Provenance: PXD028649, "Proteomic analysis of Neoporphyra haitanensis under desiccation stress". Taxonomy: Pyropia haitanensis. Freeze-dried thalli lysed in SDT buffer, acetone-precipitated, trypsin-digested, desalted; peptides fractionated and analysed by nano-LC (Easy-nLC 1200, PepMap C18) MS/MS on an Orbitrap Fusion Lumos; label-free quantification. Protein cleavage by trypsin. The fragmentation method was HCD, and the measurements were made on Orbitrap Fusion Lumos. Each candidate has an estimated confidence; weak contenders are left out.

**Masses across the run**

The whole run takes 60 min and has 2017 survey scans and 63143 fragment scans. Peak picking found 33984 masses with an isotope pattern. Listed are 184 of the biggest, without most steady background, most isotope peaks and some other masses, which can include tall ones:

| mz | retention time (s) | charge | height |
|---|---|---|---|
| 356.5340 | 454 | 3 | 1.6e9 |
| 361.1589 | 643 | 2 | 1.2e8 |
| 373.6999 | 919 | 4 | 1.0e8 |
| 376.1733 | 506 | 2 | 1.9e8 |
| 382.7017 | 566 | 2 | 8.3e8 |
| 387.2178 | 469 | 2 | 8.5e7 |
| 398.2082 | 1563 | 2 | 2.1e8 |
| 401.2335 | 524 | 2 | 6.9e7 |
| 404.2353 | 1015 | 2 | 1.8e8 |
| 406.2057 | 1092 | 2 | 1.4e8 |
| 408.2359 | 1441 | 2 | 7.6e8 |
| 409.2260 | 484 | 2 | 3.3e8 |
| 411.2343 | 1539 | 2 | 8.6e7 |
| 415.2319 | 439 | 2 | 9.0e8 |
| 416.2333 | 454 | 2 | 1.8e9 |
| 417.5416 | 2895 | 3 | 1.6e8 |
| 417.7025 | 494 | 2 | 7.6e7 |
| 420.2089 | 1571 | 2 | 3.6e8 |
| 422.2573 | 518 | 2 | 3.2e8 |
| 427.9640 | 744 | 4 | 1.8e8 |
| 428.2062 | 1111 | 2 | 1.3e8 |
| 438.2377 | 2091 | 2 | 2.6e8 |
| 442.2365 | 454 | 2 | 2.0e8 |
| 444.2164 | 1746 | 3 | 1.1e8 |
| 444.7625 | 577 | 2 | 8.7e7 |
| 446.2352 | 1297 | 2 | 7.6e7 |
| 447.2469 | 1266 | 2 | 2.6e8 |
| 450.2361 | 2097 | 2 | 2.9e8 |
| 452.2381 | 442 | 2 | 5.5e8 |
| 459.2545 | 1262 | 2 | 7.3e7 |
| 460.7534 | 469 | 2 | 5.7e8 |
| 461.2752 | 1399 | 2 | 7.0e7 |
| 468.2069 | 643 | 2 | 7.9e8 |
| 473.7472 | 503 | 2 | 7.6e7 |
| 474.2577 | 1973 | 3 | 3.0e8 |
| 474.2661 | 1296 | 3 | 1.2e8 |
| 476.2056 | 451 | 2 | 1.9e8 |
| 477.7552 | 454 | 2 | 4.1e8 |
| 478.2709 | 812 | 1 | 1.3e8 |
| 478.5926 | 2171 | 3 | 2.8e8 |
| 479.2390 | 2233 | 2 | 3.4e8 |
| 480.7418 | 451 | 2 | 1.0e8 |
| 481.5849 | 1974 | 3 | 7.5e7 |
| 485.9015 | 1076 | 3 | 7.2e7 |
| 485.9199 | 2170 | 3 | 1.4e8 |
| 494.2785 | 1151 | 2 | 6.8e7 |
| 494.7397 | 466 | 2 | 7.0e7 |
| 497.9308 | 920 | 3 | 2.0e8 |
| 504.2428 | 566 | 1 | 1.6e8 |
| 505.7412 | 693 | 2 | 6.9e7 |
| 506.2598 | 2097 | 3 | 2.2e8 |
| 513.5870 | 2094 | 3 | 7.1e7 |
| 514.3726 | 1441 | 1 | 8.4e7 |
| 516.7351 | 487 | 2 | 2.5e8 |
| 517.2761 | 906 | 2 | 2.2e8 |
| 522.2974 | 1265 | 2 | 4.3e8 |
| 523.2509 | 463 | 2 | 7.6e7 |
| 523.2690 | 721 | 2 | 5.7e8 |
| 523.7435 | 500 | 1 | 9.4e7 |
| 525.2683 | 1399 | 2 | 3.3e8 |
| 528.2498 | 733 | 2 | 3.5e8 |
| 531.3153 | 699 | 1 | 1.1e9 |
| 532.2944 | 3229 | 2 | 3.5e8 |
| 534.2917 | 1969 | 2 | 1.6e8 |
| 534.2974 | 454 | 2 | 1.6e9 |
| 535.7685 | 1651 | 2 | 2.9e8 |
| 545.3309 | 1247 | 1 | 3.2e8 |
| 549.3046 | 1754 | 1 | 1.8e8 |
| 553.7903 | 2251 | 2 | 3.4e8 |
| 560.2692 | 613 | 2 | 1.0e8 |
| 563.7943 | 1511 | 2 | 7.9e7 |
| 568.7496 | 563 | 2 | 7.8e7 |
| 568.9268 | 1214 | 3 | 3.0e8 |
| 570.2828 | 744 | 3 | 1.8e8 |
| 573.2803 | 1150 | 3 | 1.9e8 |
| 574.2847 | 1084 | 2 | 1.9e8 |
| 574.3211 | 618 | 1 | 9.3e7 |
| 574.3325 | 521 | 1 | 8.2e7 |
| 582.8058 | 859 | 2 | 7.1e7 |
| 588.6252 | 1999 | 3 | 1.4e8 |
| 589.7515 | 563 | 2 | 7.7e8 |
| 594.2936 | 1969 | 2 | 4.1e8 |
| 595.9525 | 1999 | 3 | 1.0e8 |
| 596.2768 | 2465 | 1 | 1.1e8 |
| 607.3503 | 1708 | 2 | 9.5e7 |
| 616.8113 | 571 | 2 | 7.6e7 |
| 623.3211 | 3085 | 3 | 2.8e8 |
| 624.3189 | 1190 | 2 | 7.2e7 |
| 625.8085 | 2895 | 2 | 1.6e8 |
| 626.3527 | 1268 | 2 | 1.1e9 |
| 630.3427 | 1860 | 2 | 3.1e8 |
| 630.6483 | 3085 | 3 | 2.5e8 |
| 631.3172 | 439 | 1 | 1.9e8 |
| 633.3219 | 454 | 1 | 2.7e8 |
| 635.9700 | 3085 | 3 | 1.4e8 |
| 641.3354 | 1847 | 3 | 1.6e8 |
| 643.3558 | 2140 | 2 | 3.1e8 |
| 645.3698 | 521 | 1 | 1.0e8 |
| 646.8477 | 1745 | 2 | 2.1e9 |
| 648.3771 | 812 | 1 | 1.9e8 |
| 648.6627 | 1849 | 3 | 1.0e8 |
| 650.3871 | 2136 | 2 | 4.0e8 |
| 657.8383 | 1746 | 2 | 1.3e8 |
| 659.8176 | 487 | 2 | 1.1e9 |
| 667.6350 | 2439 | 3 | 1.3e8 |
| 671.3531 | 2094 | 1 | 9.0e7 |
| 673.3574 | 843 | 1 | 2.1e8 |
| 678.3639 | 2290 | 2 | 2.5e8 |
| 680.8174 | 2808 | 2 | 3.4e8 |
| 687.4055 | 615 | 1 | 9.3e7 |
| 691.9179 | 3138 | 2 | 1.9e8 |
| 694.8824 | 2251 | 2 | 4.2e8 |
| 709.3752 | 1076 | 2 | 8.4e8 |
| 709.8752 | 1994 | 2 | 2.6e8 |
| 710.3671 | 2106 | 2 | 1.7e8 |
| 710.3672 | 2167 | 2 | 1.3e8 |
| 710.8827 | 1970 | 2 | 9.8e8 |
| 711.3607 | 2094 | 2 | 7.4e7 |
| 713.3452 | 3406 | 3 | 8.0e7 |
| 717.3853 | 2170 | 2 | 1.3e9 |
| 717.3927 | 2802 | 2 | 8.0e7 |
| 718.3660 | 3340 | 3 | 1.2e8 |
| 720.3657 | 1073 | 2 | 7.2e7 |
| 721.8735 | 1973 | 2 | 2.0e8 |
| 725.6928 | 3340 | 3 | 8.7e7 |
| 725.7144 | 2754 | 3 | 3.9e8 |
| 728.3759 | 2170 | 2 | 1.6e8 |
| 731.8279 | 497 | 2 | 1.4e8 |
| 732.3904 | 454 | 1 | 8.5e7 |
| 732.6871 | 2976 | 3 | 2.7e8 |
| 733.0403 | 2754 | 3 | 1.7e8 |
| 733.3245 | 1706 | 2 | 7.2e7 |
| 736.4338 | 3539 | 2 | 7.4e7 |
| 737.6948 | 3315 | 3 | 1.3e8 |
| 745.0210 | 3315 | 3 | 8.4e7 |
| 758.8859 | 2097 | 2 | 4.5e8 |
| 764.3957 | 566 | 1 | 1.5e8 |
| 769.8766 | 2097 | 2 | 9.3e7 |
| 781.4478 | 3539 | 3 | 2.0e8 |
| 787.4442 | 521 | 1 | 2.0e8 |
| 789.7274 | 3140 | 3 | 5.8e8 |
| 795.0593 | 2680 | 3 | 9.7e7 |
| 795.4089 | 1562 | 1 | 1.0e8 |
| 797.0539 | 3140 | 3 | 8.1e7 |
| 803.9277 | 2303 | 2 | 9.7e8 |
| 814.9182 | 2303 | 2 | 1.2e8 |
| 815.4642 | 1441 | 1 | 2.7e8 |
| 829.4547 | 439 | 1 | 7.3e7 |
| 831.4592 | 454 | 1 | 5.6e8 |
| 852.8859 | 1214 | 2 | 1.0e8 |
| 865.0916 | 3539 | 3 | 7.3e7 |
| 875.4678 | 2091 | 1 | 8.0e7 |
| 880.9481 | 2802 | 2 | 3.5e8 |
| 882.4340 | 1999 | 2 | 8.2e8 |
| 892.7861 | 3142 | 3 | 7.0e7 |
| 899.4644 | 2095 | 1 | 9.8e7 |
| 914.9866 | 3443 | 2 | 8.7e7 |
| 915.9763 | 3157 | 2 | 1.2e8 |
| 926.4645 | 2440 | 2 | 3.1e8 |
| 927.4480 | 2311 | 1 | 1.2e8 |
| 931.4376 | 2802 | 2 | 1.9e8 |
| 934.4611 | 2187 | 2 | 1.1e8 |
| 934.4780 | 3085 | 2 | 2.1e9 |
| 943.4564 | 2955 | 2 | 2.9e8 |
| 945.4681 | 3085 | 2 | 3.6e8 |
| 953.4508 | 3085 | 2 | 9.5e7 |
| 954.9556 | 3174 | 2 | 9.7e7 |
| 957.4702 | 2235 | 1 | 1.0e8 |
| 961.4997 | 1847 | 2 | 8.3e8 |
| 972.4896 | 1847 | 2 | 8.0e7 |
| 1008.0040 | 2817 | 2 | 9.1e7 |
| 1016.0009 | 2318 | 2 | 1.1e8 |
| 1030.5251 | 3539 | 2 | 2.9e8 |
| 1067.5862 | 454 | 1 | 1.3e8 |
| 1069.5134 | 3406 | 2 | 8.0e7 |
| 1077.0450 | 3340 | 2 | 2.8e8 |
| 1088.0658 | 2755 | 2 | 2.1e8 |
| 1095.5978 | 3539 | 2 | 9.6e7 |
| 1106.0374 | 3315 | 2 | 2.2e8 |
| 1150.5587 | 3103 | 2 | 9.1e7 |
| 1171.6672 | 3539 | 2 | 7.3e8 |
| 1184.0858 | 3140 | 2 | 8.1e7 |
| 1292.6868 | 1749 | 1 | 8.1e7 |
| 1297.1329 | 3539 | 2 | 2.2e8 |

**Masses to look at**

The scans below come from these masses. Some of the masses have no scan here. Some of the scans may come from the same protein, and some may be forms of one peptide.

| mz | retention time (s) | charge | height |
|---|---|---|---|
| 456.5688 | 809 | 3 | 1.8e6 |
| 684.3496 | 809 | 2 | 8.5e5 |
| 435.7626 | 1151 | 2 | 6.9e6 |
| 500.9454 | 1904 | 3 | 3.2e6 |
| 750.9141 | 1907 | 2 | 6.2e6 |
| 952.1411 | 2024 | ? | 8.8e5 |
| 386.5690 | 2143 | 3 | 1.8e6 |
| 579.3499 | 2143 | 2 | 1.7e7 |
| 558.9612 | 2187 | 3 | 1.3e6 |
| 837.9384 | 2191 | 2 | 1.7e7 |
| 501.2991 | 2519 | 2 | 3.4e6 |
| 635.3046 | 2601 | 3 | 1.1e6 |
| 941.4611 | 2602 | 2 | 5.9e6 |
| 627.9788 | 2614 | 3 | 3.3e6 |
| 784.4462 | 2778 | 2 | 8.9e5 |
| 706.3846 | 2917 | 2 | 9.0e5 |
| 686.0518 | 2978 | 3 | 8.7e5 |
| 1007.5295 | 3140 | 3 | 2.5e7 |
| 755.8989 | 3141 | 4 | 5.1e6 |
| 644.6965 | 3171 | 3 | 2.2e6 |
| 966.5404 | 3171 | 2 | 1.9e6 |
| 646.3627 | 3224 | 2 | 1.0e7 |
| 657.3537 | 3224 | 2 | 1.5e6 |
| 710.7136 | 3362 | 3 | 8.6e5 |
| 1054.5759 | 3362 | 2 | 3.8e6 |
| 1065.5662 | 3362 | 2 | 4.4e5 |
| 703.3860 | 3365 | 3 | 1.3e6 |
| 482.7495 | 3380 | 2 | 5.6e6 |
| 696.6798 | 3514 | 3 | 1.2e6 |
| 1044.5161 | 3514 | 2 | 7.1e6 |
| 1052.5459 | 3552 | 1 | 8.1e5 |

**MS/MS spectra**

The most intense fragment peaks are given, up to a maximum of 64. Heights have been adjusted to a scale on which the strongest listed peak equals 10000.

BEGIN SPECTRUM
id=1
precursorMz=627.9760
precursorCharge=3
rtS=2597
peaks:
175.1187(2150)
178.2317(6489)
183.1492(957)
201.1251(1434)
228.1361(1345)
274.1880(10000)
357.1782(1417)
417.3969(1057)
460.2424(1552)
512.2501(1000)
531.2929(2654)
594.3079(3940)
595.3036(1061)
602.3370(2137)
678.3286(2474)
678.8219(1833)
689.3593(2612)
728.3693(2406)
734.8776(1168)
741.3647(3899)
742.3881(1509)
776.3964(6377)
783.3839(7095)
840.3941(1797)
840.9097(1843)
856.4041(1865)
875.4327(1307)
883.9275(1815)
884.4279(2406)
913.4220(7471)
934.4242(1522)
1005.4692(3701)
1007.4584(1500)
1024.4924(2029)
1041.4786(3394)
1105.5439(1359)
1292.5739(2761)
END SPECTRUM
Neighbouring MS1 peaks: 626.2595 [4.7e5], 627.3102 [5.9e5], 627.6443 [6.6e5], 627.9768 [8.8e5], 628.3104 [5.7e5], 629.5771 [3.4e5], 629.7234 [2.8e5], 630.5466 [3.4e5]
Identified fragments: y8 = 913.4220, y5 = 594.3079, y6 = 741.3647, y9 = 1041.4786, b7 = 728.3693, y1 = 175.1187, y7 = 856.4041, b3 = 357.1782, b2 = 228.1361
Leading candidate: INELSGNIQGDFGQSFR
Certainty: 99%
From: Phycobiliprotein ApcE (apcE, M9PS01, Pyropia haitanensis)

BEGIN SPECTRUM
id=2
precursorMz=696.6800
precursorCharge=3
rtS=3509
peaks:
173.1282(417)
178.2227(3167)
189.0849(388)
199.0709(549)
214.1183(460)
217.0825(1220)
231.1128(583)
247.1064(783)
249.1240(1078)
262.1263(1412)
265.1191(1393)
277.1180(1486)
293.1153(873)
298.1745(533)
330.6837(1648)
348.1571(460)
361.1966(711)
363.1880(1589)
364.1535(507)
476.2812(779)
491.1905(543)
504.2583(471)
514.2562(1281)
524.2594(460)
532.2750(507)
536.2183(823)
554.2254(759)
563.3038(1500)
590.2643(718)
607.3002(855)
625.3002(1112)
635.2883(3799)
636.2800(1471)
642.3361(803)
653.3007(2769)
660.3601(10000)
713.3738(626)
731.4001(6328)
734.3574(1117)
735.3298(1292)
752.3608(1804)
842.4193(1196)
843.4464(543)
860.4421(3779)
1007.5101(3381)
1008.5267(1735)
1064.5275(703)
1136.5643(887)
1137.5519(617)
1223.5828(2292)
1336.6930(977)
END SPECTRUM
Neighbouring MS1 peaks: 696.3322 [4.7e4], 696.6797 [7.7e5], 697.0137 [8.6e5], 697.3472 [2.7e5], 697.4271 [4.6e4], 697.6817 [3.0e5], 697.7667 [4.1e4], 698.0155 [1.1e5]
Identified fragments: y6 = 660.3601, y7 = 731.4001, b5-H2O = 635.2883, y8 = 860.4421, y9 = 1007.5101, b5 = 653.3007, y11 = 1223.5828, b6 = 752.3608, y6++ = 330.6837, y3 = 363.1880, y5 = 563.3038, int EF = 277.1180, b5-NH3 = 636.2800, a2 = 265.1191, b6-NH3 = 735.3298, int PSLTD = 514.2562, int SE = 217.0825, y8-H2O = 842.4193, b6-H2O = 734.3574, a5 = 625.3002, int EF-CO = 249.1240, y12 = 1336.6930, y10 = 1136.5643, b2 = 293.1153, b4-H2O = 536.2183, y4 = 476.2812, b4 = 554.2254, y7-H2O = 713.3738, int SE-H2O = 199.0709, int SEF = 364.1535, y9++ = 504.2583, int NV = 214.1183, int FEA = 348.1571
Leading candidate: EYFNVVISEFEAPSLTDK
Certainty: 99%
From: Phycobiliprotein ApcE (apcE, M9PS01, Pyropia haitanensis)

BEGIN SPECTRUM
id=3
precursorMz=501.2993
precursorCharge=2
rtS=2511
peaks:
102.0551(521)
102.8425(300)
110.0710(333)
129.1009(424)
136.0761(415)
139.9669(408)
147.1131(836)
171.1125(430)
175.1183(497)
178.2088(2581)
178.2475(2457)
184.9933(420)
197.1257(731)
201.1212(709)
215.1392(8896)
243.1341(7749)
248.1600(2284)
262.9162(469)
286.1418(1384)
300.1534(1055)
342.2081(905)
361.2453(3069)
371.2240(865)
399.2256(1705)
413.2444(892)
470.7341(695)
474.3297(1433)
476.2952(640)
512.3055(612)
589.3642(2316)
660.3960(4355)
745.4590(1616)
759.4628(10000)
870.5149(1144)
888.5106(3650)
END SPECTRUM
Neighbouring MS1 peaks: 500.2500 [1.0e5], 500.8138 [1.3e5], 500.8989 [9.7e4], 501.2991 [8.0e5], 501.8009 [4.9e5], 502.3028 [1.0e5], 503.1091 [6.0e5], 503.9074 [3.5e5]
Identified fragments: y7 = 759.4628, a2 = 215.1392, b2 = 243.1341, y6 = 660.3960, y8 = 888.5106, y3 = 361.2453, y5 = 589.3642, y2 = 248.1600, int VADI = 399.2256, y4 = 474.3297, int VAD = 286.1418, int EVA = 300.1534, b3 = 342.2081, b4 = 413.2444, y7-H2O++ = 371.2240, y1 = 147.1131, Imm-E = 102.0551, int VA = 171.1125, y1-H2O = 129.1009
Leading candidate: LEVADILTK
Certainty: 99%
From: Phycobiliprotein ApcE (apcE, M9PS01, Pyropia haitanensis)

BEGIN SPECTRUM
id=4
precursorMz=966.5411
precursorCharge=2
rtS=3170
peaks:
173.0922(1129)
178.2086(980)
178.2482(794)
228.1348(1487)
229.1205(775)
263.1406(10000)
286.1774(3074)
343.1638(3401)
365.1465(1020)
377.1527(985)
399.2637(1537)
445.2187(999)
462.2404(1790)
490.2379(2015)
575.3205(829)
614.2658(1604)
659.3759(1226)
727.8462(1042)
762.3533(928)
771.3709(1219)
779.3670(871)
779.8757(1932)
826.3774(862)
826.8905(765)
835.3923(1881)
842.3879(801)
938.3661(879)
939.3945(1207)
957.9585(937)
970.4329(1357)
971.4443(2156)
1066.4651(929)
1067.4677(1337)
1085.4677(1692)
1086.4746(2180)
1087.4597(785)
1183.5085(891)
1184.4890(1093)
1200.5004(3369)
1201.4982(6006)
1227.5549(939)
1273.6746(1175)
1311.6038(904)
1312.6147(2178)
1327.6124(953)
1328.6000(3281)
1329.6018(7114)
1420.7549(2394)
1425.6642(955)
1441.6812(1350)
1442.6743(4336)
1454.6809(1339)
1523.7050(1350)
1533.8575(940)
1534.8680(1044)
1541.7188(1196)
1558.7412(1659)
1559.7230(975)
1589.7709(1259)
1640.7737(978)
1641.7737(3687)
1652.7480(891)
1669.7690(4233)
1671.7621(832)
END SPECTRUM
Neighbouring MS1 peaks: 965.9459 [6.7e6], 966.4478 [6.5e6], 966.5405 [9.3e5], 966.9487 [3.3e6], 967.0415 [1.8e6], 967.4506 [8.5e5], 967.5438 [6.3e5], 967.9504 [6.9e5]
Identified fragments: b3 = 286.1774, y12 = 1420.7549, b4 = 399.2637, y6 = 659.3759, y11 = 1273.6746, b2 = 173.0922
Leading candidate: TALLIFEEDIKGQDLVK
Certainty: 90%
From: Phycobiliprotein ApcE (apcE, M9PS01, Pyropia haitanensis)

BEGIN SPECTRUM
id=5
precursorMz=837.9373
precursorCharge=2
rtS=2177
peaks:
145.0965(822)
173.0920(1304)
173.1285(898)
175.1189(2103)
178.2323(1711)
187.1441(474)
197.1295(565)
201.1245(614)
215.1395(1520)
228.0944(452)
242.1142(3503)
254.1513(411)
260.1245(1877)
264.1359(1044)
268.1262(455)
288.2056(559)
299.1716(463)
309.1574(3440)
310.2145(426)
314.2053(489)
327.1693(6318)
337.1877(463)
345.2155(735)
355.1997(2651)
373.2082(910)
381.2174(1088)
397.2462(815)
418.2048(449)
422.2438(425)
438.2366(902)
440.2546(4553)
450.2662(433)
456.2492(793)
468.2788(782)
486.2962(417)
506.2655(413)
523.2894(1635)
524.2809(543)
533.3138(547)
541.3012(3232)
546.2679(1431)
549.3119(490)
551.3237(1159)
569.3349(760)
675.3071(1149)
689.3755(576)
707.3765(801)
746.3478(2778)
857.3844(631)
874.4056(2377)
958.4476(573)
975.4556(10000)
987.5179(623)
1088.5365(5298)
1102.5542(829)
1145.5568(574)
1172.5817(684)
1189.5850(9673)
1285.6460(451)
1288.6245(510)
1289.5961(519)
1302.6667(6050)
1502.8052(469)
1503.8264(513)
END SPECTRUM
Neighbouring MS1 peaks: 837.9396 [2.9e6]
Identified fragments: y8 = 975.4556, y10 = 1189.5850, y11 = 1302.6667, y9 = 1088.5365, b3-H2O = 242.1142, y6 = 746.3478, b4-H2O = 355.1997, y7 = 874.4056, y1 = 175.1189, b3 = 260.1245, int LT = 215.1395, y4 = 546.2679, b2 = 173.0920, y5 = 675.3071, b4 = 373.2082, int SI-CO = 173.1285, a2 = 145.0965, b5-H2O = 468.2788, b6-H2O = 569.3349, a4 = 345.2155, y7-NH3 = 857.3844, int SI = 201.1245, int LT-H2O = 197.1295, int LT-CO = 187.1441, y13 = 1502.8052, y11-NH3 = 1285.6460, y3 = 418.2048, b5 = 486.2962
Leading candidate: TASILTITQAEQQDR
Certainty: 99%
From: Phycobiliprotein ApcE (apcE, M9PS01, Pyropia haitanensis)

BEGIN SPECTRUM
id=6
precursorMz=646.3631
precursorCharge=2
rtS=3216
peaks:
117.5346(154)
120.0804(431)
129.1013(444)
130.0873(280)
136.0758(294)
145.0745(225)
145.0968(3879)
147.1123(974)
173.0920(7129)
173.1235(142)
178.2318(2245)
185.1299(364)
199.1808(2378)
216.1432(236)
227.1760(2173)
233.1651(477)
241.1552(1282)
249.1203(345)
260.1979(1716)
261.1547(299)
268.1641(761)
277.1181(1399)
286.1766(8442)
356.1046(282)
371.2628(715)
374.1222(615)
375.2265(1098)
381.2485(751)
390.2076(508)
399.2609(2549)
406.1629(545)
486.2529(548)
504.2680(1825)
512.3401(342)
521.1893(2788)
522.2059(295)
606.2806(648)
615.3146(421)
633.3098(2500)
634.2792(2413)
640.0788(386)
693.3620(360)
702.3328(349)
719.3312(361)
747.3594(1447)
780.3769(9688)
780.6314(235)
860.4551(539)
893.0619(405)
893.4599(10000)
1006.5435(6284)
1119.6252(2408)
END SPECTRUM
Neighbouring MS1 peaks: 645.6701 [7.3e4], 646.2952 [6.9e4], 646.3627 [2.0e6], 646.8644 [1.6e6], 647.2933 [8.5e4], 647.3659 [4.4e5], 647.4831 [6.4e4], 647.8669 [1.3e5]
Against scan 4, the neutral mass is about 640.36 Da lighter. The peaks in common include that scan's b2, b3 and b4. Moved by the same mass: scan 4's y11 to 633.3098 (y5 here).
Identified fragments: y7 = 893.4599, y6 = 780.3769, b3 = 286.1766, b2 = 173.0920, y8 = 1006.5435, a2 = 145.0968, int FEED = 521.1893, b4 = 399.2609, y5 = 633.3098, y9 = 1119.6252, int LL-CO = 199.1808, int LL = 227.1760, y4 = 504.2680, y2 = 260.1979, int FE = 277.1181, y3 = 375.2265, y1 = 147.1123, b3-H2O = 268.1641, b4-H2O = 381.2485, a4 = 371.2628, int EED = 374.1222, y4-H2O = 486.2529, int FEE = 406.1629, y1-H2O = 129.1013, Imm-F = 120.0804, int AL = 185.1299, b5 = 512.3401, y1-NH3 = 130.0873
Leading candidate: TALLIFEEDIK
Certainty: 99%
From: Phycobiliprotein ApcE (apcE, M9PS01, Pyropia haitanensis)

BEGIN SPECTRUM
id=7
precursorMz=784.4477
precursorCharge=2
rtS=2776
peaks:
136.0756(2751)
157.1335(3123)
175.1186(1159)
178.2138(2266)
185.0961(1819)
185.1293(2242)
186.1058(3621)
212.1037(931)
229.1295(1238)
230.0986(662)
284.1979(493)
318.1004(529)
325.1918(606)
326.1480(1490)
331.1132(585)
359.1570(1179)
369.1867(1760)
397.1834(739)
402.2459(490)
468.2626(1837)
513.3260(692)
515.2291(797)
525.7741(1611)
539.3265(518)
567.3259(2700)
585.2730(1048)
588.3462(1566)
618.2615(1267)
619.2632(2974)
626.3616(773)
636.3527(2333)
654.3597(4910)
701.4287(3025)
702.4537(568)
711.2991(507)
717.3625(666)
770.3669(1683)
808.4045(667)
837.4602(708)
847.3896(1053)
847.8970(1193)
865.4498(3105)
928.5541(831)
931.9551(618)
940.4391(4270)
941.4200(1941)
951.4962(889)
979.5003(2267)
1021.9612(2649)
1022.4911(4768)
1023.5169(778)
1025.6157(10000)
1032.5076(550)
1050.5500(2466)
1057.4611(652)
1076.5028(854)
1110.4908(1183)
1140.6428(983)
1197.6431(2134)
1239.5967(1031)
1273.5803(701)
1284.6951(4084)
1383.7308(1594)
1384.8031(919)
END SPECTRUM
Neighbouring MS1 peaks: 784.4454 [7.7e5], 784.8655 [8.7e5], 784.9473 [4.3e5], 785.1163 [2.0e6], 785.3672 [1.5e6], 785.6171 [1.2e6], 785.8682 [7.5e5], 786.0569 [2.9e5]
Identified fragments: y9 = 1025.6157, y12 = 1284.6951, a2 = 157.1335, y6 = 701.4287, b11-NH3 = 1050.5500, b2 = 185.1293, y11 = 1197.6431, y5 = 588.3462, int VSGD = 359.1570, y1 = 175.1186, y10 = 1140.6428, y8 = 928.5541, b3 = 284.1979, y3 = 402.2459
Leading candidate: AIVSGDPNILSVNIR
Certainty: 99%
From: Phycobiliprotein ApcE (apcE, M9PS01, Pyropia haitanensis)

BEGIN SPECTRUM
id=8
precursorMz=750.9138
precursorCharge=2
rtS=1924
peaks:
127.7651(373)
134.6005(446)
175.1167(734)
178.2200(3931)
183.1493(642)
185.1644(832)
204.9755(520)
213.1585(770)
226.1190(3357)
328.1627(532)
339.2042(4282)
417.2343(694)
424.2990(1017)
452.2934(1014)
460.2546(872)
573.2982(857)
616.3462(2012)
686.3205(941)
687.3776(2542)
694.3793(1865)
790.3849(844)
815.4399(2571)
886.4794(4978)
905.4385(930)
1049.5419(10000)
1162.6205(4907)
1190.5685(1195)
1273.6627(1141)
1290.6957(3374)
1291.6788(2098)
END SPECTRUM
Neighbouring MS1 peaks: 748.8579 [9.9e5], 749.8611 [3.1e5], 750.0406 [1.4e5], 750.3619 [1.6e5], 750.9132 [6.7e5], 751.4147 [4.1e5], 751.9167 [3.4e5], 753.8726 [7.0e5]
Identified fragments: y10 = 1049.5419, y9 = 886.4794, y11 = 1162.6205, b3 = 339.2042, y12 = 1290.6957, int PQ = 226.1190, y8 = 815.4399, y7 = 687.3776, y6 = 616.3462, y13++ = 694.3793, y12-NH3 = 1273.6627, b4 = 452.2934, y4 = 460.2546, y11-NH3++ = 573.2982, y1 = 175.1167, a2 = 183.1493, int AQAG = 328.1627
Leading candidate: LPQIYAQAGVSTPR
Certainty: 99%
From: Phycobiliprotein ApcE (apcE, M9PS01, Pyropia haitanensis)

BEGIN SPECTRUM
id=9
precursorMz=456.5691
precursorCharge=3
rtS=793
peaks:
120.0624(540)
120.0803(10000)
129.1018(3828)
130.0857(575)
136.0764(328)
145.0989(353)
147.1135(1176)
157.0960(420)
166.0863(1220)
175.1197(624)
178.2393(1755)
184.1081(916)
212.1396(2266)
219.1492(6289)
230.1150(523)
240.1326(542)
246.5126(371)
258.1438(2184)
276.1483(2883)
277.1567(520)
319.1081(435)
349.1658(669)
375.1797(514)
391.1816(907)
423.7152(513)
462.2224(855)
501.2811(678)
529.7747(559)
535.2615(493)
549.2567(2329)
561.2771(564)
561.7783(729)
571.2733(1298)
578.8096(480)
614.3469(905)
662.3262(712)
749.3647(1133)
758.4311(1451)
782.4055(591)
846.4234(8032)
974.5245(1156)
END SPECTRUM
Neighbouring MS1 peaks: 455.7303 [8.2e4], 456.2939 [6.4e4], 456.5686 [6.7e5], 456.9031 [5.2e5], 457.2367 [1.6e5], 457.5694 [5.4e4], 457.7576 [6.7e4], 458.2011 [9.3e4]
Identified fragments: Imm-F = 120.0803, y8 = 846.4234, a2 = 219.1492, y1-H2O = 129.1018, y5 = 549.2567, y2-H2O = 258.1438, int PSLSAD = 571.2733, y1 = 147.1135, y9 = 974.5245, y7 = 749.3647, y3 = 391.1816, y4 = 462.2224, y10++ iso1 = 561.7783, y6 = 662.3262, y1-NH3 = 130.0857, y10++ = 561.2771, y8++ = 423.7152
Leading candidate: FVM[Oxidation]KPSLSADEK
Certainty: 99%
From: Phycobiliprotein ApcE (apcE, M9PS01, Pyropia haitanensis)

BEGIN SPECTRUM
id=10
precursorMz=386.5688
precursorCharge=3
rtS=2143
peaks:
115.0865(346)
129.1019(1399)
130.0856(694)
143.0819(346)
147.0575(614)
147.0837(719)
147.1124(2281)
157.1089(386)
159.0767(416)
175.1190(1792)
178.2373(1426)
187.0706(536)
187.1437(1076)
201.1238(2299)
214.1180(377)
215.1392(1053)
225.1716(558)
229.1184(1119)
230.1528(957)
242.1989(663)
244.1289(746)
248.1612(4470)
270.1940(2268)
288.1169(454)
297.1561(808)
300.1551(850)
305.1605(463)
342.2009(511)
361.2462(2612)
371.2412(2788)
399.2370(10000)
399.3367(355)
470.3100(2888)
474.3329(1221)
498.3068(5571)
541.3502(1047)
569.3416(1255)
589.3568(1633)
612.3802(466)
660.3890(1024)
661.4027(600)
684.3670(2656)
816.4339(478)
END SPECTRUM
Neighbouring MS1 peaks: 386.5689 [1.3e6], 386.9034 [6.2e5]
Relative to scan 3, the neutral mass is about 156.10 Da heavier. Shared peaks include that scan's y1, y2, y3, y4, y5 and y6. Shifted by that mass: that scan's b2 to 399.2370 (b3 here), b3 to 498.3068 (b4 here), b4 to 569.3416 (b5 here).
Identified fragments: b3 = 399.2370, b4 = 498.3068, y2 = 248.1612, a4 = 470.3100, a3 = 371.2412, b6 = 684.3670, y3 = 361.2462, int EV-CO = 201.1238, y1 = 147.1124, b2 = 270.1940, y5 = 589.3568, y1-H2O = 129.1019, b5 = 569.3416, y4 = 474.3329, int EV = 229.1184, int LT-CO = 187.1437, int LT = 215.1392, a5 = 541.3502, y6 = 660.3890, y2-H2O = 230.1528, int EVA = 300.1551, y1-NH3 = 130.0856, a2 = 242.1989, int AD = 187.0706, int LEV = 342.2009, int AD-CO = 159.0767
Leading candidate: RLEVADILTK
Certainty: 99%
From: Phycobiliprotein ApcE (apcE, M9PS01, Pyropia haitanensis)

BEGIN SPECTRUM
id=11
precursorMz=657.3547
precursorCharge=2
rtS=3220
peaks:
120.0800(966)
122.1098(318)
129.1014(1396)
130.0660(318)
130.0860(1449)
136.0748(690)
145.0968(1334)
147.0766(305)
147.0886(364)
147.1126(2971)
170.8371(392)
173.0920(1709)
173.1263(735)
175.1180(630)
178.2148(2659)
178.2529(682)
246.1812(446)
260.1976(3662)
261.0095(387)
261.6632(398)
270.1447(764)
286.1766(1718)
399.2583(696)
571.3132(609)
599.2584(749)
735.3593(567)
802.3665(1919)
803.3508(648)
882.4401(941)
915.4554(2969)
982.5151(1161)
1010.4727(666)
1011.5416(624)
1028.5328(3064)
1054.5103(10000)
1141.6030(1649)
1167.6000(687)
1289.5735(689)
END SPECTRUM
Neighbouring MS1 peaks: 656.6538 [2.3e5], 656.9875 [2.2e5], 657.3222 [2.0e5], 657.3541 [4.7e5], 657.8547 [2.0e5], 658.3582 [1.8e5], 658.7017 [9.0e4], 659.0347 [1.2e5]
Compared with scan 6, this peptide measures about 21.98 Da heavier. Recurring here: that scan's b2, b3, b4, y1 and y2. Shifted by that mass: scan 6's y6 to 802.3665, y7 to 915.4554, y8 to 1028.5328, y9 to 1141.6030.
Identified fragments: b9 = 1054.5103, y2 = 260.1976, y8 = 1028.5328, y1 = 147.1126, y7 = 915.4554, y6 = 802.3665, b3 = 286.1766, b2 = 173.0920, y9 = 1141.6030, y1-NH3 = 130.0860, y1-H2O = 129.1014, a2 = 145.0968, Imm-F = 120.0800, b4 = 399.2583, b10 = 1167.6000, y9++ = 571.3132
Leading candidate: TALLIFEEDIK plus a sodium ion in place of a proton (+21.982 Da), site not determined
Certainty: 90%
From: Phycobiliprotein ApcE (apcE, M9PS01, Pyropia haitanensis)

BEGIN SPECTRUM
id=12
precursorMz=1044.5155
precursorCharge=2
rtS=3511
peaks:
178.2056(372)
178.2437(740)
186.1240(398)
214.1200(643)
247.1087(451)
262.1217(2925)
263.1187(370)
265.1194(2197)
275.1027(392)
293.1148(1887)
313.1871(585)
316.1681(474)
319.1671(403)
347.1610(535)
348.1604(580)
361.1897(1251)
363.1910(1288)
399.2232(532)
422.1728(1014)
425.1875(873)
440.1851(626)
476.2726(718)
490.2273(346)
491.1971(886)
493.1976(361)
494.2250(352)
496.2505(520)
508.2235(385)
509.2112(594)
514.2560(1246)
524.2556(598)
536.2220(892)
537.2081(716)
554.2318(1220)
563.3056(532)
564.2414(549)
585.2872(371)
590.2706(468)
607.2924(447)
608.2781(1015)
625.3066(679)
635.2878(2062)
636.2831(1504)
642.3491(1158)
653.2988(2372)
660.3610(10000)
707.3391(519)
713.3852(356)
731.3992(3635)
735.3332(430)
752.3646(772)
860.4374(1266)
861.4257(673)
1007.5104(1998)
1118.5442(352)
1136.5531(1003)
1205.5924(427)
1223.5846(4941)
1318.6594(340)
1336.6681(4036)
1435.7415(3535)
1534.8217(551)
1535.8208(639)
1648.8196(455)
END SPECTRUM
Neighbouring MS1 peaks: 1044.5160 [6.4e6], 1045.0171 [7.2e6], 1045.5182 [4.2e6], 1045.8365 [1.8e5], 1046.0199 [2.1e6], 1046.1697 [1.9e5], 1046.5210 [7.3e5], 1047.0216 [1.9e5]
The same neutral mass as scan 2, in a different charge state and at about the same time. Recurring here: that scan's y5, y6, y7, y8, y9, y10, y11 and y12.
Identified fragments: y6 = 660.3610, y11 = 1223.5846, y12 = 1336.6681, y7 = 731.3992, y13 = 1435.7415, int FN = 262.1217, b5 = 653.2988, a2 = 265.1194, b5-H2O = 635.2878, y9 = 1007.5104, b2 = 293.1148, y3 = 363.1910, y8 = 860.4374, int FNV = 361.1897, int PSLTD = 514.2560, b4 = 554.2318, y6-H2O = 642.3491, b3-H2O = 422.1728, y10 = 1136.5531, b4-H2O = 536.2220, int YFN = 425.1875, b6 = 752.3646, y4 = 476.2726, b4-NH3 = 537.2081, int NV = 214.1200, y14 iso1 = 1535.8208, b3 = 440.1851, int YFNV = 524.2556, int NVV = 313.1871, int FEA = 348.1604, y14 = 1534.8217, int PSLT = 399.2232, y5 = 563.3056, b6-NH3 = 735.3332, int NV-CO = 186.1240, b2-H2O = 275.1027, int SEFE = 493.1976, y7-H2O = 713.3852, y10-H2O = 1118.5442, y12-H2O = 1318.6594
Leading candidate: EYFNVVISEFEAPSLTDK
Certainty: 99%
From: Phycobiliprotein ApcE (apcE, M9PS01, Pyropia haitanensis)

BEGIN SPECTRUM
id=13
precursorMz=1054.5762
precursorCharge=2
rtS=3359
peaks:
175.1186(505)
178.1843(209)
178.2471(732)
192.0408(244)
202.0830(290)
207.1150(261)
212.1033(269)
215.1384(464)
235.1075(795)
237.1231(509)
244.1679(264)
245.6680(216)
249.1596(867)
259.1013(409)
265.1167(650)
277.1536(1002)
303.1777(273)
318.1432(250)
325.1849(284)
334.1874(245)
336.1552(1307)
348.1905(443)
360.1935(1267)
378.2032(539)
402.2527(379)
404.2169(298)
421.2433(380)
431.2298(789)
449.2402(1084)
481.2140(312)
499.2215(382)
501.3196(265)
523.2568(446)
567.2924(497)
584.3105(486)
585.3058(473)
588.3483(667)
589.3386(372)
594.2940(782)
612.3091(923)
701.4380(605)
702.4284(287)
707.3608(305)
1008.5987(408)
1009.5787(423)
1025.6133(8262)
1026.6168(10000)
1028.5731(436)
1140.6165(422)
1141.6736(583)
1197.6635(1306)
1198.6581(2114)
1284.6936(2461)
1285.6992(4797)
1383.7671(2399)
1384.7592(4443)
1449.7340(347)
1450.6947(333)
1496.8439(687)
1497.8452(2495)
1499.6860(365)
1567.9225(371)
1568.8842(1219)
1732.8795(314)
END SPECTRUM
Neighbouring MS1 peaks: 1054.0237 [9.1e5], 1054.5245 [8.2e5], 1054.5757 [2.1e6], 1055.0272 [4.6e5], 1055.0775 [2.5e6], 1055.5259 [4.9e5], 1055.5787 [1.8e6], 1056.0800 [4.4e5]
Against scan 7, the neutral mass is about 540.26 Da heavier. Shared peaks include that scan's y1, y3, y5, y6, y9, y11 and y12.
Identified fragments: y9 iso1 = 1026.6168, y9 = 1025.6133, y12 = 1284.6936, y13 = 1383.7671, int TYA = 336.1552, y11 = 1197.6635, b3-H2O = 360.1935, int LTYA = 449.2402, b2 = 277.1536, b5 = 612.3091, a2 = 249.1596, b5-H2O = 594.2940, y14 = 1496.8439, y5 = 588.3483, y6 = 701.4380, b3 = 378.2032, y1 = 175.1186, a5 = 584.3105, b4-H2O = 523.2568, int YAI = 348.1905, y10 = 1140.6165, y9-NH3 = 1008.5987, y3 = 402.2527, y4 = 501.3196, int TYA-H2O = 318.1432
Leading candidate: YLTYAIVSGDPNILSVNIR
Certainty: 98%
From: Phycobiliprotein ApcE (apcE, M9PS01, Pyropia haitanensis)

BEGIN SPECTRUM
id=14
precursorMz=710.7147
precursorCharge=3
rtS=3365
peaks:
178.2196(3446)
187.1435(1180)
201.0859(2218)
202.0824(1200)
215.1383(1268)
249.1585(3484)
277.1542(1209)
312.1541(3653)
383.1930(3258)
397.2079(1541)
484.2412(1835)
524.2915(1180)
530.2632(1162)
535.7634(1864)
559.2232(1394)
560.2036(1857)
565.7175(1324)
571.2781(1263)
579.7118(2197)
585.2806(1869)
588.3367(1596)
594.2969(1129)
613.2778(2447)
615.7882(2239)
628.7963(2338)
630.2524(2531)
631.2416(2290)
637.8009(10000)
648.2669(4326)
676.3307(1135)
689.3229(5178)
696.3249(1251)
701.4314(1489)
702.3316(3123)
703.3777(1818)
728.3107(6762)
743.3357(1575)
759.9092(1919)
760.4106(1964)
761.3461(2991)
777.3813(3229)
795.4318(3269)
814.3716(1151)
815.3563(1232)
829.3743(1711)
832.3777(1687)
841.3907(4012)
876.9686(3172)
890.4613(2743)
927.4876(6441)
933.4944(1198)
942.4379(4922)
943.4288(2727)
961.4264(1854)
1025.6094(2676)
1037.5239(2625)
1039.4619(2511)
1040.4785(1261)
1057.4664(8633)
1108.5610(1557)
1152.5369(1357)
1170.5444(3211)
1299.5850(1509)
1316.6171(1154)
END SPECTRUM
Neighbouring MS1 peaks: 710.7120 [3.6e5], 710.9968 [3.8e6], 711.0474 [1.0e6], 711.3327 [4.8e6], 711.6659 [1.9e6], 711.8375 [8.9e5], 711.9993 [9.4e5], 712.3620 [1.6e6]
Compared with scan 13, this peptide measures about 21.98 Da heavier. The peaks in common include that scan's b2, y5, y6 and y9.
Identified fragments: y17++ = 927.4876, a2 = 249.1585, y15++ = 795.4318, y16++ = 876.9686, y9 = 1025.6094, y14++ iso1 = 760.4106, y14++ = 759.9092, y13++ = 703.3777, y5 = 588.3367, b12-NH3 = 1299.5850, y6 = 701.4314, b2 = 277.1542, b12 = 1316.6171, b5-H2O = 594.2969
Leading candidate: YLTYAIVSGDPNILSVNIR and a sodium ion in place of a proton (+21.982 Da), position not fixed by the fragments
Certainty: 90%
From: Phycobiliprotein ApcE (apcE, M9PS01, Pyropia haitanensis)

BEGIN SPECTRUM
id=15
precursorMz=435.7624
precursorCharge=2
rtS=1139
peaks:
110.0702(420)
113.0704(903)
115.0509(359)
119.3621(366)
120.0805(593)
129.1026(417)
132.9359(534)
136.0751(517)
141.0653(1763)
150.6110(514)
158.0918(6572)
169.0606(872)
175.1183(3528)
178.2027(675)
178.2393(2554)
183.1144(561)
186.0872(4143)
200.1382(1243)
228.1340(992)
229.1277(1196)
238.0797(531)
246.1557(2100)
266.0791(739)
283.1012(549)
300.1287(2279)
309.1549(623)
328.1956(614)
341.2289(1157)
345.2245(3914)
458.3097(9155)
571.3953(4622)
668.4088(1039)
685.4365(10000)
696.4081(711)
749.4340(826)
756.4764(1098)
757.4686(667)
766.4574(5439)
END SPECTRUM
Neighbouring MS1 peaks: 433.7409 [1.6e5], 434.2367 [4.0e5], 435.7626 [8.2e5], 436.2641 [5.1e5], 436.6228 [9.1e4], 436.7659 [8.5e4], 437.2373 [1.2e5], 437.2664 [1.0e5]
Identified fragments: y6 = 685.4365, y4 = 458.3097, a2 = 158.0918, y5 = 571.3953, b2 = 186.0872, y3 = 345.2245, y1 = 175.1183, b3 = 300.1287, y2 = 246.1557, int NI-CO = 200.1382, y2-NH3 = 229.1277, y7 = 756.4764, y6-NH3 = 668.4088, int NI = 228.1340, b2-NH3 = 169.0606, b7 = 696.4081, y3-NH3 = 328.1956, b3-NH3 = 283.1012
Leading candidate: NANILVAR
Certainty: 99%
From: Phycobiliprotein ApcE (apcE, M9PS01, Pyropia haitanensis)

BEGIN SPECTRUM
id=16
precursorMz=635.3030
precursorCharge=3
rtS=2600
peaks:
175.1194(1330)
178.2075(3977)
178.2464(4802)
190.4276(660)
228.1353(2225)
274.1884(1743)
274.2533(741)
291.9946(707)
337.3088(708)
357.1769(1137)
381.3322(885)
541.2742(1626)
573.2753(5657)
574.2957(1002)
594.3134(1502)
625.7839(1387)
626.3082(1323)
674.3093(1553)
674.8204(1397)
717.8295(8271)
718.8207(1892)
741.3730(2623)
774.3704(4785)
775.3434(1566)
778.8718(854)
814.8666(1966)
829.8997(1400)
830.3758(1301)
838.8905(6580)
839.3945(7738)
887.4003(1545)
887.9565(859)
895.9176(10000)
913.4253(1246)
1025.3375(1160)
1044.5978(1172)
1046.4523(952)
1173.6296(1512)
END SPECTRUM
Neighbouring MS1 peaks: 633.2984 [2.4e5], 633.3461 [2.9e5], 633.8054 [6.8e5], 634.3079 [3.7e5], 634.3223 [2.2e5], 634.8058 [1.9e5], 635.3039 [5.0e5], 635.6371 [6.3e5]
Identified fragments: y16++ = 895.9176, y13++ = 717.8295, y15++ iso1 = 839.3945, y15++ = 838.8905, y14++ = 774.3704, y6 = 741.3730, b2 = 228.1353, y12++ = 674.3093, y16-NH3++ = 887.4003, y1 = 175.1194, y15-NH3++ = 830.3758, b3 = 357.1769
Leading candidate: INELSGNIQGDFGQSFR with a sodium ion in place of a proton (+21.982 Da); the site is not settled
Certainty: 40%
From: Phycobiliprotein ApcE (apcE, M9PS01, Pyropia haitanensis), if the peptide is right

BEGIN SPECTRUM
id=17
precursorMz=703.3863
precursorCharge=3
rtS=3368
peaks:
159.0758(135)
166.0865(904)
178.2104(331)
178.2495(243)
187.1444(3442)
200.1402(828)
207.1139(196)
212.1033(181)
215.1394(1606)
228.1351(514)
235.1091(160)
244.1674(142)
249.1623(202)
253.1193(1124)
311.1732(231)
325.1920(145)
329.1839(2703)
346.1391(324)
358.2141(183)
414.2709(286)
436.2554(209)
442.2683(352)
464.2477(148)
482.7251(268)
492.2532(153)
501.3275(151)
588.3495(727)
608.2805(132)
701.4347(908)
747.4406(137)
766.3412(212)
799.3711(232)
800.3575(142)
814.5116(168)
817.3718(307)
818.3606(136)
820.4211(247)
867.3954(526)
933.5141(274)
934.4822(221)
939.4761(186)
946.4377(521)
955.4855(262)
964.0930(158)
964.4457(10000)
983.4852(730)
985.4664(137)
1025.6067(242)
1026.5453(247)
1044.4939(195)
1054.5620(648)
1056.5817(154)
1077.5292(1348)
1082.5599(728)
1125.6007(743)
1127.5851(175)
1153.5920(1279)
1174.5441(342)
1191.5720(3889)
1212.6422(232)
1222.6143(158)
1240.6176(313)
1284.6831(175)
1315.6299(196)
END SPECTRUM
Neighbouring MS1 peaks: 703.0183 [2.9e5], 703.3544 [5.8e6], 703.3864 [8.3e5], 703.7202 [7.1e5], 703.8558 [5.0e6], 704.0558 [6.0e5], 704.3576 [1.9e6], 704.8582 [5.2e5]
Same neutral mass as scan 13, at another charge and at about the same time. Shared peaks include that scan's y5, y6, y9 and y12.
Identified fragments: y6 = 701.4347, y5 = 588.3495, precursor++ = 1054.5620, y9 = 1025.6067, a2 = 249.1623, y12 = 1284.6831, y7 = 814.5116
Leading candidate: YLTYAIVSGDPNILSVNIR
Certainty: 90%
From: Phycobiliprotein ApcE (apcE, M9PS01, Pyropia haitanensis)

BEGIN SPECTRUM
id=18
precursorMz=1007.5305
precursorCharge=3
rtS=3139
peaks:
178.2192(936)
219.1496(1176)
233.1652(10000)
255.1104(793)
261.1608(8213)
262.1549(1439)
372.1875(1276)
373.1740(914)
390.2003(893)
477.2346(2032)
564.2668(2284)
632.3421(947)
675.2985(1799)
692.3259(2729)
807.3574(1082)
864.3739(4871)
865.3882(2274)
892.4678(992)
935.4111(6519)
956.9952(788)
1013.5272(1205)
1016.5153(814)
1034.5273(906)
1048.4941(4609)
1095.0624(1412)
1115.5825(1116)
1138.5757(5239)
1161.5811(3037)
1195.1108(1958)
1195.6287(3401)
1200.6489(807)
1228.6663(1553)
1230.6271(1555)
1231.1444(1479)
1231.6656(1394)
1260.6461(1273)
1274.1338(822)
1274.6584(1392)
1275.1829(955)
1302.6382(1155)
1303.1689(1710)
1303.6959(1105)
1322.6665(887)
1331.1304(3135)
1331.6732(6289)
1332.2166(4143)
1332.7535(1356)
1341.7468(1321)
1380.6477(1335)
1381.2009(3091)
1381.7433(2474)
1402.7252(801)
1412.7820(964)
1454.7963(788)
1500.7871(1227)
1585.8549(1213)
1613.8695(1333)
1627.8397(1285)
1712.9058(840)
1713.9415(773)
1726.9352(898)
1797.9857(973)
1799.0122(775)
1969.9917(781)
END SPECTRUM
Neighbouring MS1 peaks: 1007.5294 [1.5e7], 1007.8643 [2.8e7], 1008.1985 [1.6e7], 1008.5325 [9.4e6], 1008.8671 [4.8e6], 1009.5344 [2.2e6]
Identified fragments: a2 = 233.1652, b2 = 261.1608, y9 = 935.4111, y13 = 1331.6732, y21++ = 1138.5757, y8 = 864.3739, y10 = 1048.4941, y11 = 1161.5811, y6 = 692.3259, y5 = 564.2668, y4 = 477.2346, y22++ = 1195.1108, y6-NH3 = 675.2985, y23++ = 1230.6271, y20++ = 1095.0624, y16 = 1627.8397, y3-H2O = 372.1875, y12 = 1260.6461, y19++ = 1013.5272, y7 = 807.3574, y17++ = 892.4678, b7 = 632.3421, y3-NH3 = 373.1740, y3 = 390.2003, y26-NH3++ = 1322.6665, y14 = 1402.7252, y18++ = 956.9952
Leading candidate: IFVGGSAISYLERPQAAVIIAGDQSSQDK
Certainty: 99%
From: Phycobiliprotein ApcE (apcE, M9PS01, Pyropia haitanensis)

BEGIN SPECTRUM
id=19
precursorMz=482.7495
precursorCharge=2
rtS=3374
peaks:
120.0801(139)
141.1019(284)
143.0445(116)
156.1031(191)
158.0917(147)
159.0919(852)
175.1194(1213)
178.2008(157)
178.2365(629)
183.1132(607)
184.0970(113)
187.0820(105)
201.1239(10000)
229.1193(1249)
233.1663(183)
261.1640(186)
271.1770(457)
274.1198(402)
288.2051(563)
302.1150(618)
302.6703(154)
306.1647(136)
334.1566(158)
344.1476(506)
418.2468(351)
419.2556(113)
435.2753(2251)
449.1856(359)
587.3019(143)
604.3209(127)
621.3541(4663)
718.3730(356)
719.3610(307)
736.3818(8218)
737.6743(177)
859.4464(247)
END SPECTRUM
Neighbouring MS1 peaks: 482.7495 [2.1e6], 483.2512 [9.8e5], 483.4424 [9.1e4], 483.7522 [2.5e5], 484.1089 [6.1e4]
Identified fragments: a2 = 201.1239, y5 = 736.3818, y4 = 621.3541, y3 = 435.2753, b2 = 229.1193, y1 = 175.1194, Imm-W = 159.0919, int DW = 302.1150, y2 = 288.2051, b3 = 344.1476, y2-NH3 = 271.1770, int DW-CO = 274.1198, int DWF = 449.1856, y5-H2O = 718.3730, y3-NH3 = 418.2468, y5-NH3 = 719.3610, int WF = 334.1566, y4-NH3++ = 302.6703, y1-NH3 = 158.0917, Imm-F = 120.0801
Leading candidate: DLDWFLR
Certainty: 99%
From: Phycobiliprotein ApcE (apcE, M9PS01, Pyropia haitanensis)

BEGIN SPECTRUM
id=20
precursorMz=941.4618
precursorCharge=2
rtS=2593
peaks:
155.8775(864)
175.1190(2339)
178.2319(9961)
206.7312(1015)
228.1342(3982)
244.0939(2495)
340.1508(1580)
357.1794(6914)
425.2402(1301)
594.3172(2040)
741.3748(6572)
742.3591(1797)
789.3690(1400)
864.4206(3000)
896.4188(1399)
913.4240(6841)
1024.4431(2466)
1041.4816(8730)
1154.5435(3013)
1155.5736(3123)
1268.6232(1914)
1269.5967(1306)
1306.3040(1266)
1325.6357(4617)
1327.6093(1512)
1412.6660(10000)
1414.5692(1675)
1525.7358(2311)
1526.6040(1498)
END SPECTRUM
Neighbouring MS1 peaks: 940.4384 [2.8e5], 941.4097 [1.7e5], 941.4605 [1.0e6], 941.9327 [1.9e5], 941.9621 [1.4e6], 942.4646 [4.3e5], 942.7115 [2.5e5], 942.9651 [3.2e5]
Same neutral mass as scan 1, at another charge and at about the same time. Shared peaks include scan 1's b2, b3, y1, y6, y8 and y9.
Identified fragments: y13 = 1412.6660, y9 = 1041.4816, b3 = 357.1794, y8 = 913.4240, y6 = 741.3748, y12 = 1325.6357, b2 = 228.1342, int NE = 244.0939, y9-NH3 = 1024.4431, y1 = 175.1190, y14 = 1525.7358, y11 = 1268.6232, b3-NH3 = 340.1508
Leading candidate: INELSGNIQGDFGQSFR
Certainty: 99%
From: Phycobiliprotein ApcE (apcE, M9PS01, Pyropia haitanensis)

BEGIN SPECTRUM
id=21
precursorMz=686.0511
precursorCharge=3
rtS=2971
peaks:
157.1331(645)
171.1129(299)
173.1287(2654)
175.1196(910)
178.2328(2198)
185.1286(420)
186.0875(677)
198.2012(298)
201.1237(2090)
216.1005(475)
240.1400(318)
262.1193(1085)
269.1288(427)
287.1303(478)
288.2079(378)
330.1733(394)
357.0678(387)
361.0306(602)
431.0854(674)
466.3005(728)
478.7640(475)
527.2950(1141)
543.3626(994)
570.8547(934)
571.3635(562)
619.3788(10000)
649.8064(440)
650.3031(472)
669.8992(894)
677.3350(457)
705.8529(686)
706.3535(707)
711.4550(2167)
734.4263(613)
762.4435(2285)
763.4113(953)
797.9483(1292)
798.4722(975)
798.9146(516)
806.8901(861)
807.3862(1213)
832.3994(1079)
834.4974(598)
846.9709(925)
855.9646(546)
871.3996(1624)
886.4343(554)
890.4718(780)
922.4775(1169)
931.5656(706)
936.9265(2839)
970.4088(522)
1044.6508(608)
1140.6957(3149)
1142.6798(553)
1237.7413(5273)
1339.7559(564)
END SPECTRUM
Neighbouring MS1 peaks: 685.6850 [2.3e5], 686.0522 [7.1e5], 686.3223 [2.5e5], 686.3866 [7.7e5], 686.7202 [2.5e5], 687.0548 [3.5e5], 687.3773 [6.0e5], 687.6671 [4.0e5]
Identified fragments: y11++ = 619.3788, y11 = 1237.7413, y10 = 1140.6957, a2 = 173.1287, y15++ = 762.4435, y6 = 711.4550, b2 = 201.1237, y16++ = 797.9483, int FN = 262.1193, y10++ = 570.8547, y1 = 175.1196, y12++ = 669.8992, int NA = 186.0875, y2 = 288.2079
Leading candidate: SLFNAGGATPPGFKPINVLR
Certainty: 90%
From: Phycobiliprotein ApcE (apcE, M9PS01, Pyropia haitanensis)

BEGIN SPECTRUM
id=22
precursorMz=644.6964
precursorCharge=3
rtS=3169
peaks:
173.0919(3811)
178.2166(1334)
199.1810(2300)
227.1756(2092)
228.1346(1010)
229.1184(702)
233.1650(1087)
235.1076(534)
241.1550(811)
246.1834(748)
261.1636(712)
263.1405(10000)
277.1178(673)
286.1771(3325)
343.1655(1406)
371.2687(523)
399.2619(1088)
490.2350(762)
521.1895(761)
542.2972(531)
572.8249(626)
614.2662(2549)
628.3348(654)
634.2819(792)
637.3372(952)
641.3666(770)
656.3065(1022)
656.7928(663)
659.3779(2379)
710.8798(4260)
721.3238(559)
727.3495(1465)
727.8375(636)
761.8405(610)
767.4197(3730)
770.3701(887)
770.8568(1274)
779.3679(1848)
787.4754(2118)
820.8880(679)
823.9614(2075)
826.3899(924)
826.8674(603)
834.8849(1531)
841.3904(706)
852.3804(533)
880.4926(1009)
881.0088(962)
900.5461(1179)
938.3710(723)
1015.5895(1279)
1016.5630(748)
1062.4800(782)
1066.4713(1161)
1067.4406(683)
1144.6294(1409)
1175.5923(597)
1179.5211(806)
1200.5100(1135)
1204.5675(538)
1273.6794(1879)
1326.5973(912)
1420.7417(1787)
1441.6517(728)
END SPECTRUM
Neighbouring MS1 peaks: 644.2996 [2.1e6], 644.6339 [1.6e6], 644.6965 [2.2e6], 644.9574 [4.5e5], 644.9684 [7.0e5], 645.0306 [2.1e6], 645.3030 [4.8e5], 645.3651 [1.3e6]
Same neutral mass as scan 4, at another charge and at about the same time. The peaks in common include scan 4's b2, b3, b4, y6, y11 and y12.
Identified fragments: y12++ = 710.8798, b2 = 173.0919, y13++ = 767.4197, b3 = 286.1771, y6 = 659.3779, int LL-CO = 199.1810, y7 = 787.4754, int LL = 227.1756, y14++ = 823.9614, y11 = 1273.6794, y12 = 1420.7417, y10 = 1144.6294, y9 = 1015.5895, y8 = 900.5461, b4 = 399.2619, int IF-CO = 233.1650, y15++ = 880.4926, y11++ = 637.3372, y6-H2O = 641.3666, int FEED = 521.1895, y2 = 246.1834, int IF = 261.1636, int DI = 229.1184, int FE = 277.1178, y11-H2O++ = 628.3348, y10++ = 572.8249, a4 = 371.2687
Leading candidate: TALLIFEEDIKGQDLVK
Certainty: 99%
From: Phycobiliprotein ApcE (apcE, M9PS01, Pyropia haitanensis)

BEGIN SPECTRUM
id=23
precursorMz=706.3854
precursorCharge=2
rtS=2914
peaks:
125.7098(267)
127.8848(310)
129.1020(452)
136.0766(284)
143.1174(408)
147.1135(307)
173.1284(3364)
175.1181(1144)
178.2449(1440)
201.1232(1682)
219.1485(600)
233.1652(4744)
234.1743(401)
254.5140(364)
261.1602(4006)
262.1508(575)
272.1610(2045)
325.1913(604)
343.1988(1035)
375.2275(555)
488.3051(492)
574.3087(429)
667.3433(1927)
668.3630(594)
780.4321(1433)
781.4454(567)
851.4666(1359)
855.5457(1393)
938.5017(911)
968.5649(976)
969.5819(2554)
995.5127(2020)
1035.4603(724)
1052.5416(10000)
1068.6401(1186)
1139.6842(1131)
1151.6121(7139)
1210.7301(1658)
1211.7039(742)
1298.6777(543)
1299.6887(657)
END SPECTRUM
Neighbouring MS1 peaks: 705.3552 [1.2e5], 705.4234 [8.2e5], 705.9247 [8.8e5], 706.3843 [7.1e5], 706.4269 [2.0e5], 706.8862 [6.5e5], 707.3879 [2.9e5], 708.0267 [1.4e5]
Identified fragments: y10 = 1052.5416, y11 = 1151.6121, a2 = 233.1652, b2 = 261.1602, int IS-CO = 173.1284, int SAI = 272.1610, b10 = 995.5127, y5 = 667.3433, int IS = 201.1232, y6 = 780.4321, y7 = 851.4666, y1 = 175.1181, y8 = 938.5017, y12 iso1 = 1299.6887, y12 = 1298.6777, Imm-Y = 136.0766
Leading candidate: IFVGGSAISYLER
Certainty: 99%
From: Phycobiliprotein ApcE (apcE, M9PS01, Pyropia haitanensis)

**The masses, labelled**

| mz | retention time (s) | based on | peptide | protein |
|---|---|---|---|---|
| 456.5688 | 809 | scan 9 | FVM[Oxidation]KPSLSADEK | apcE |
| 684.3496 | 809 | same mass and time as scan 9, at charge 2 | FVM[Oxidation]KPSLSADEK | apcE |
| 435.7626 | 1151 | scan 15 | NANILVAR | apcE |
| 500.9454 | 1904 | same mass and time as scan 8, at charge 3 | LPQIYAQAGVSTPR | apcE |
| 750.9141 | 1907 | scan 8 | LPQIYAQAGVSTPR | apcE |
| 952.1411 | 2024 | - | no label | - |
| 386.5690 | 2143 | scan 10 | RLEVADILTK | apcE |
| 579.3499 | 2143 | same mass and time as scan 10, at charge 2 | RLEVADILTK | apcE |
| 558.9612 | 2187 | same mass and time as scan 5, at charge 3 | TASILTITQAEQQDR | apcE |
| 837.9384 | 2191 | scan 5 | TASILTITQAEQQDR | apcE |
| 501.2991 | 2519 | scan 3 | LEVADILTK | apcE |
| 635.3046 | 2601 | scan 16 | INELSGNIQGDFGQSFR and a sodium ion in place of a proton (+21.982 Da), position not fixed by the fragments (only a guess) | apcE, if the peptide is right |
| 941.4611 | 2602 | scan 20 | INELSGNIQGDFGQSFR | apcE |
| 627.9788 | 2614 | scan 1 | INELSGNIQGDFGQSFR | apcE |
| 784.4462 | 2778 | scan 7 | AIVSGDPNILSVNIR | apcE |
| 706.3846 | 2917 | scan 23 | IFVGGSAISYLER | apcE |
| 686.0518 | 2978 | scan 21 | SLFNAGGATPPGFKPINVLR | apcE |
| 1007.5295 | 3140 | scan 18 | IFVGGSAISYLERPQAAVIIAGDQSSQDK | apcE |
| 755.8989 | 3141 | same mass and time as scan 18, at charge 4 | IFVGGSAISYLERPQAAVIIAGDQSSQDK | apcE |
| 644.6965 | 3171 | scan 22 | TALLIFEEDIKGQDLVK | apcE |
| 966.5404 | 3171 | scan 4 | TALLIFEEDIKGQDLVK | apcE |
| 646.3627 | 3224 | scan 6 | TALLIFEEDIK | apcE |
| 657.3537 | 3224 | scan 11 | TALLIFEEDIK + a sodium ion in place of a proton (+21.982 Da) (site open) | apcE |
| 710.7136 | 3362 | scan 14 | YLTYAIVSGDPNILSVNIR, carrying a sodium ion in place of a proton (+21.982 Da) at an undetermined site | apcE |
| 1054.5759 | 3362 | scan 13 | YLTYAIVSGDPNILSVNIR | apcE |
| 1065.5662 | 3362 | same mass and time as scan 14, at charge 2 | YLTYAIVSGDPNILSVNIR plus a sodium ion in place of a proton (+21.982 Da), site not determined | apcE |
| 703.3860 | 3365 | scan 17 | YLTYAIVSGDPNILSVNIR | apcE |
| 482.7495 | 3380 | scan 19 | DLDWFLR | apcE |
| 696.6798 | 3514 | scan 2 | EYFNVVISEFEAPSLTDK | apcE |
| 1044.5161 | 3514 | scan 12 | EYFNVVISEFEAPSLTDK | apcE |
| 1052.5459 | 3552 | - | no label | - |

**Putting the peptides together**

- Scans 1, 2, 3, 4, 5, 6, 7, 8, 9, 10, 11, 12, 13, 14, 15, 17, 18, 19, 20, 21, 22 and 23: 16 peptides of Phycobiliprotein ApcE (apcE, M9PS01, Pyropia haitanensis). These scans cover residues 19-33, 53-70, 75-140, 152-177, 202-236 and 250-275 of its 886 residues. Scan 16 may belong here too.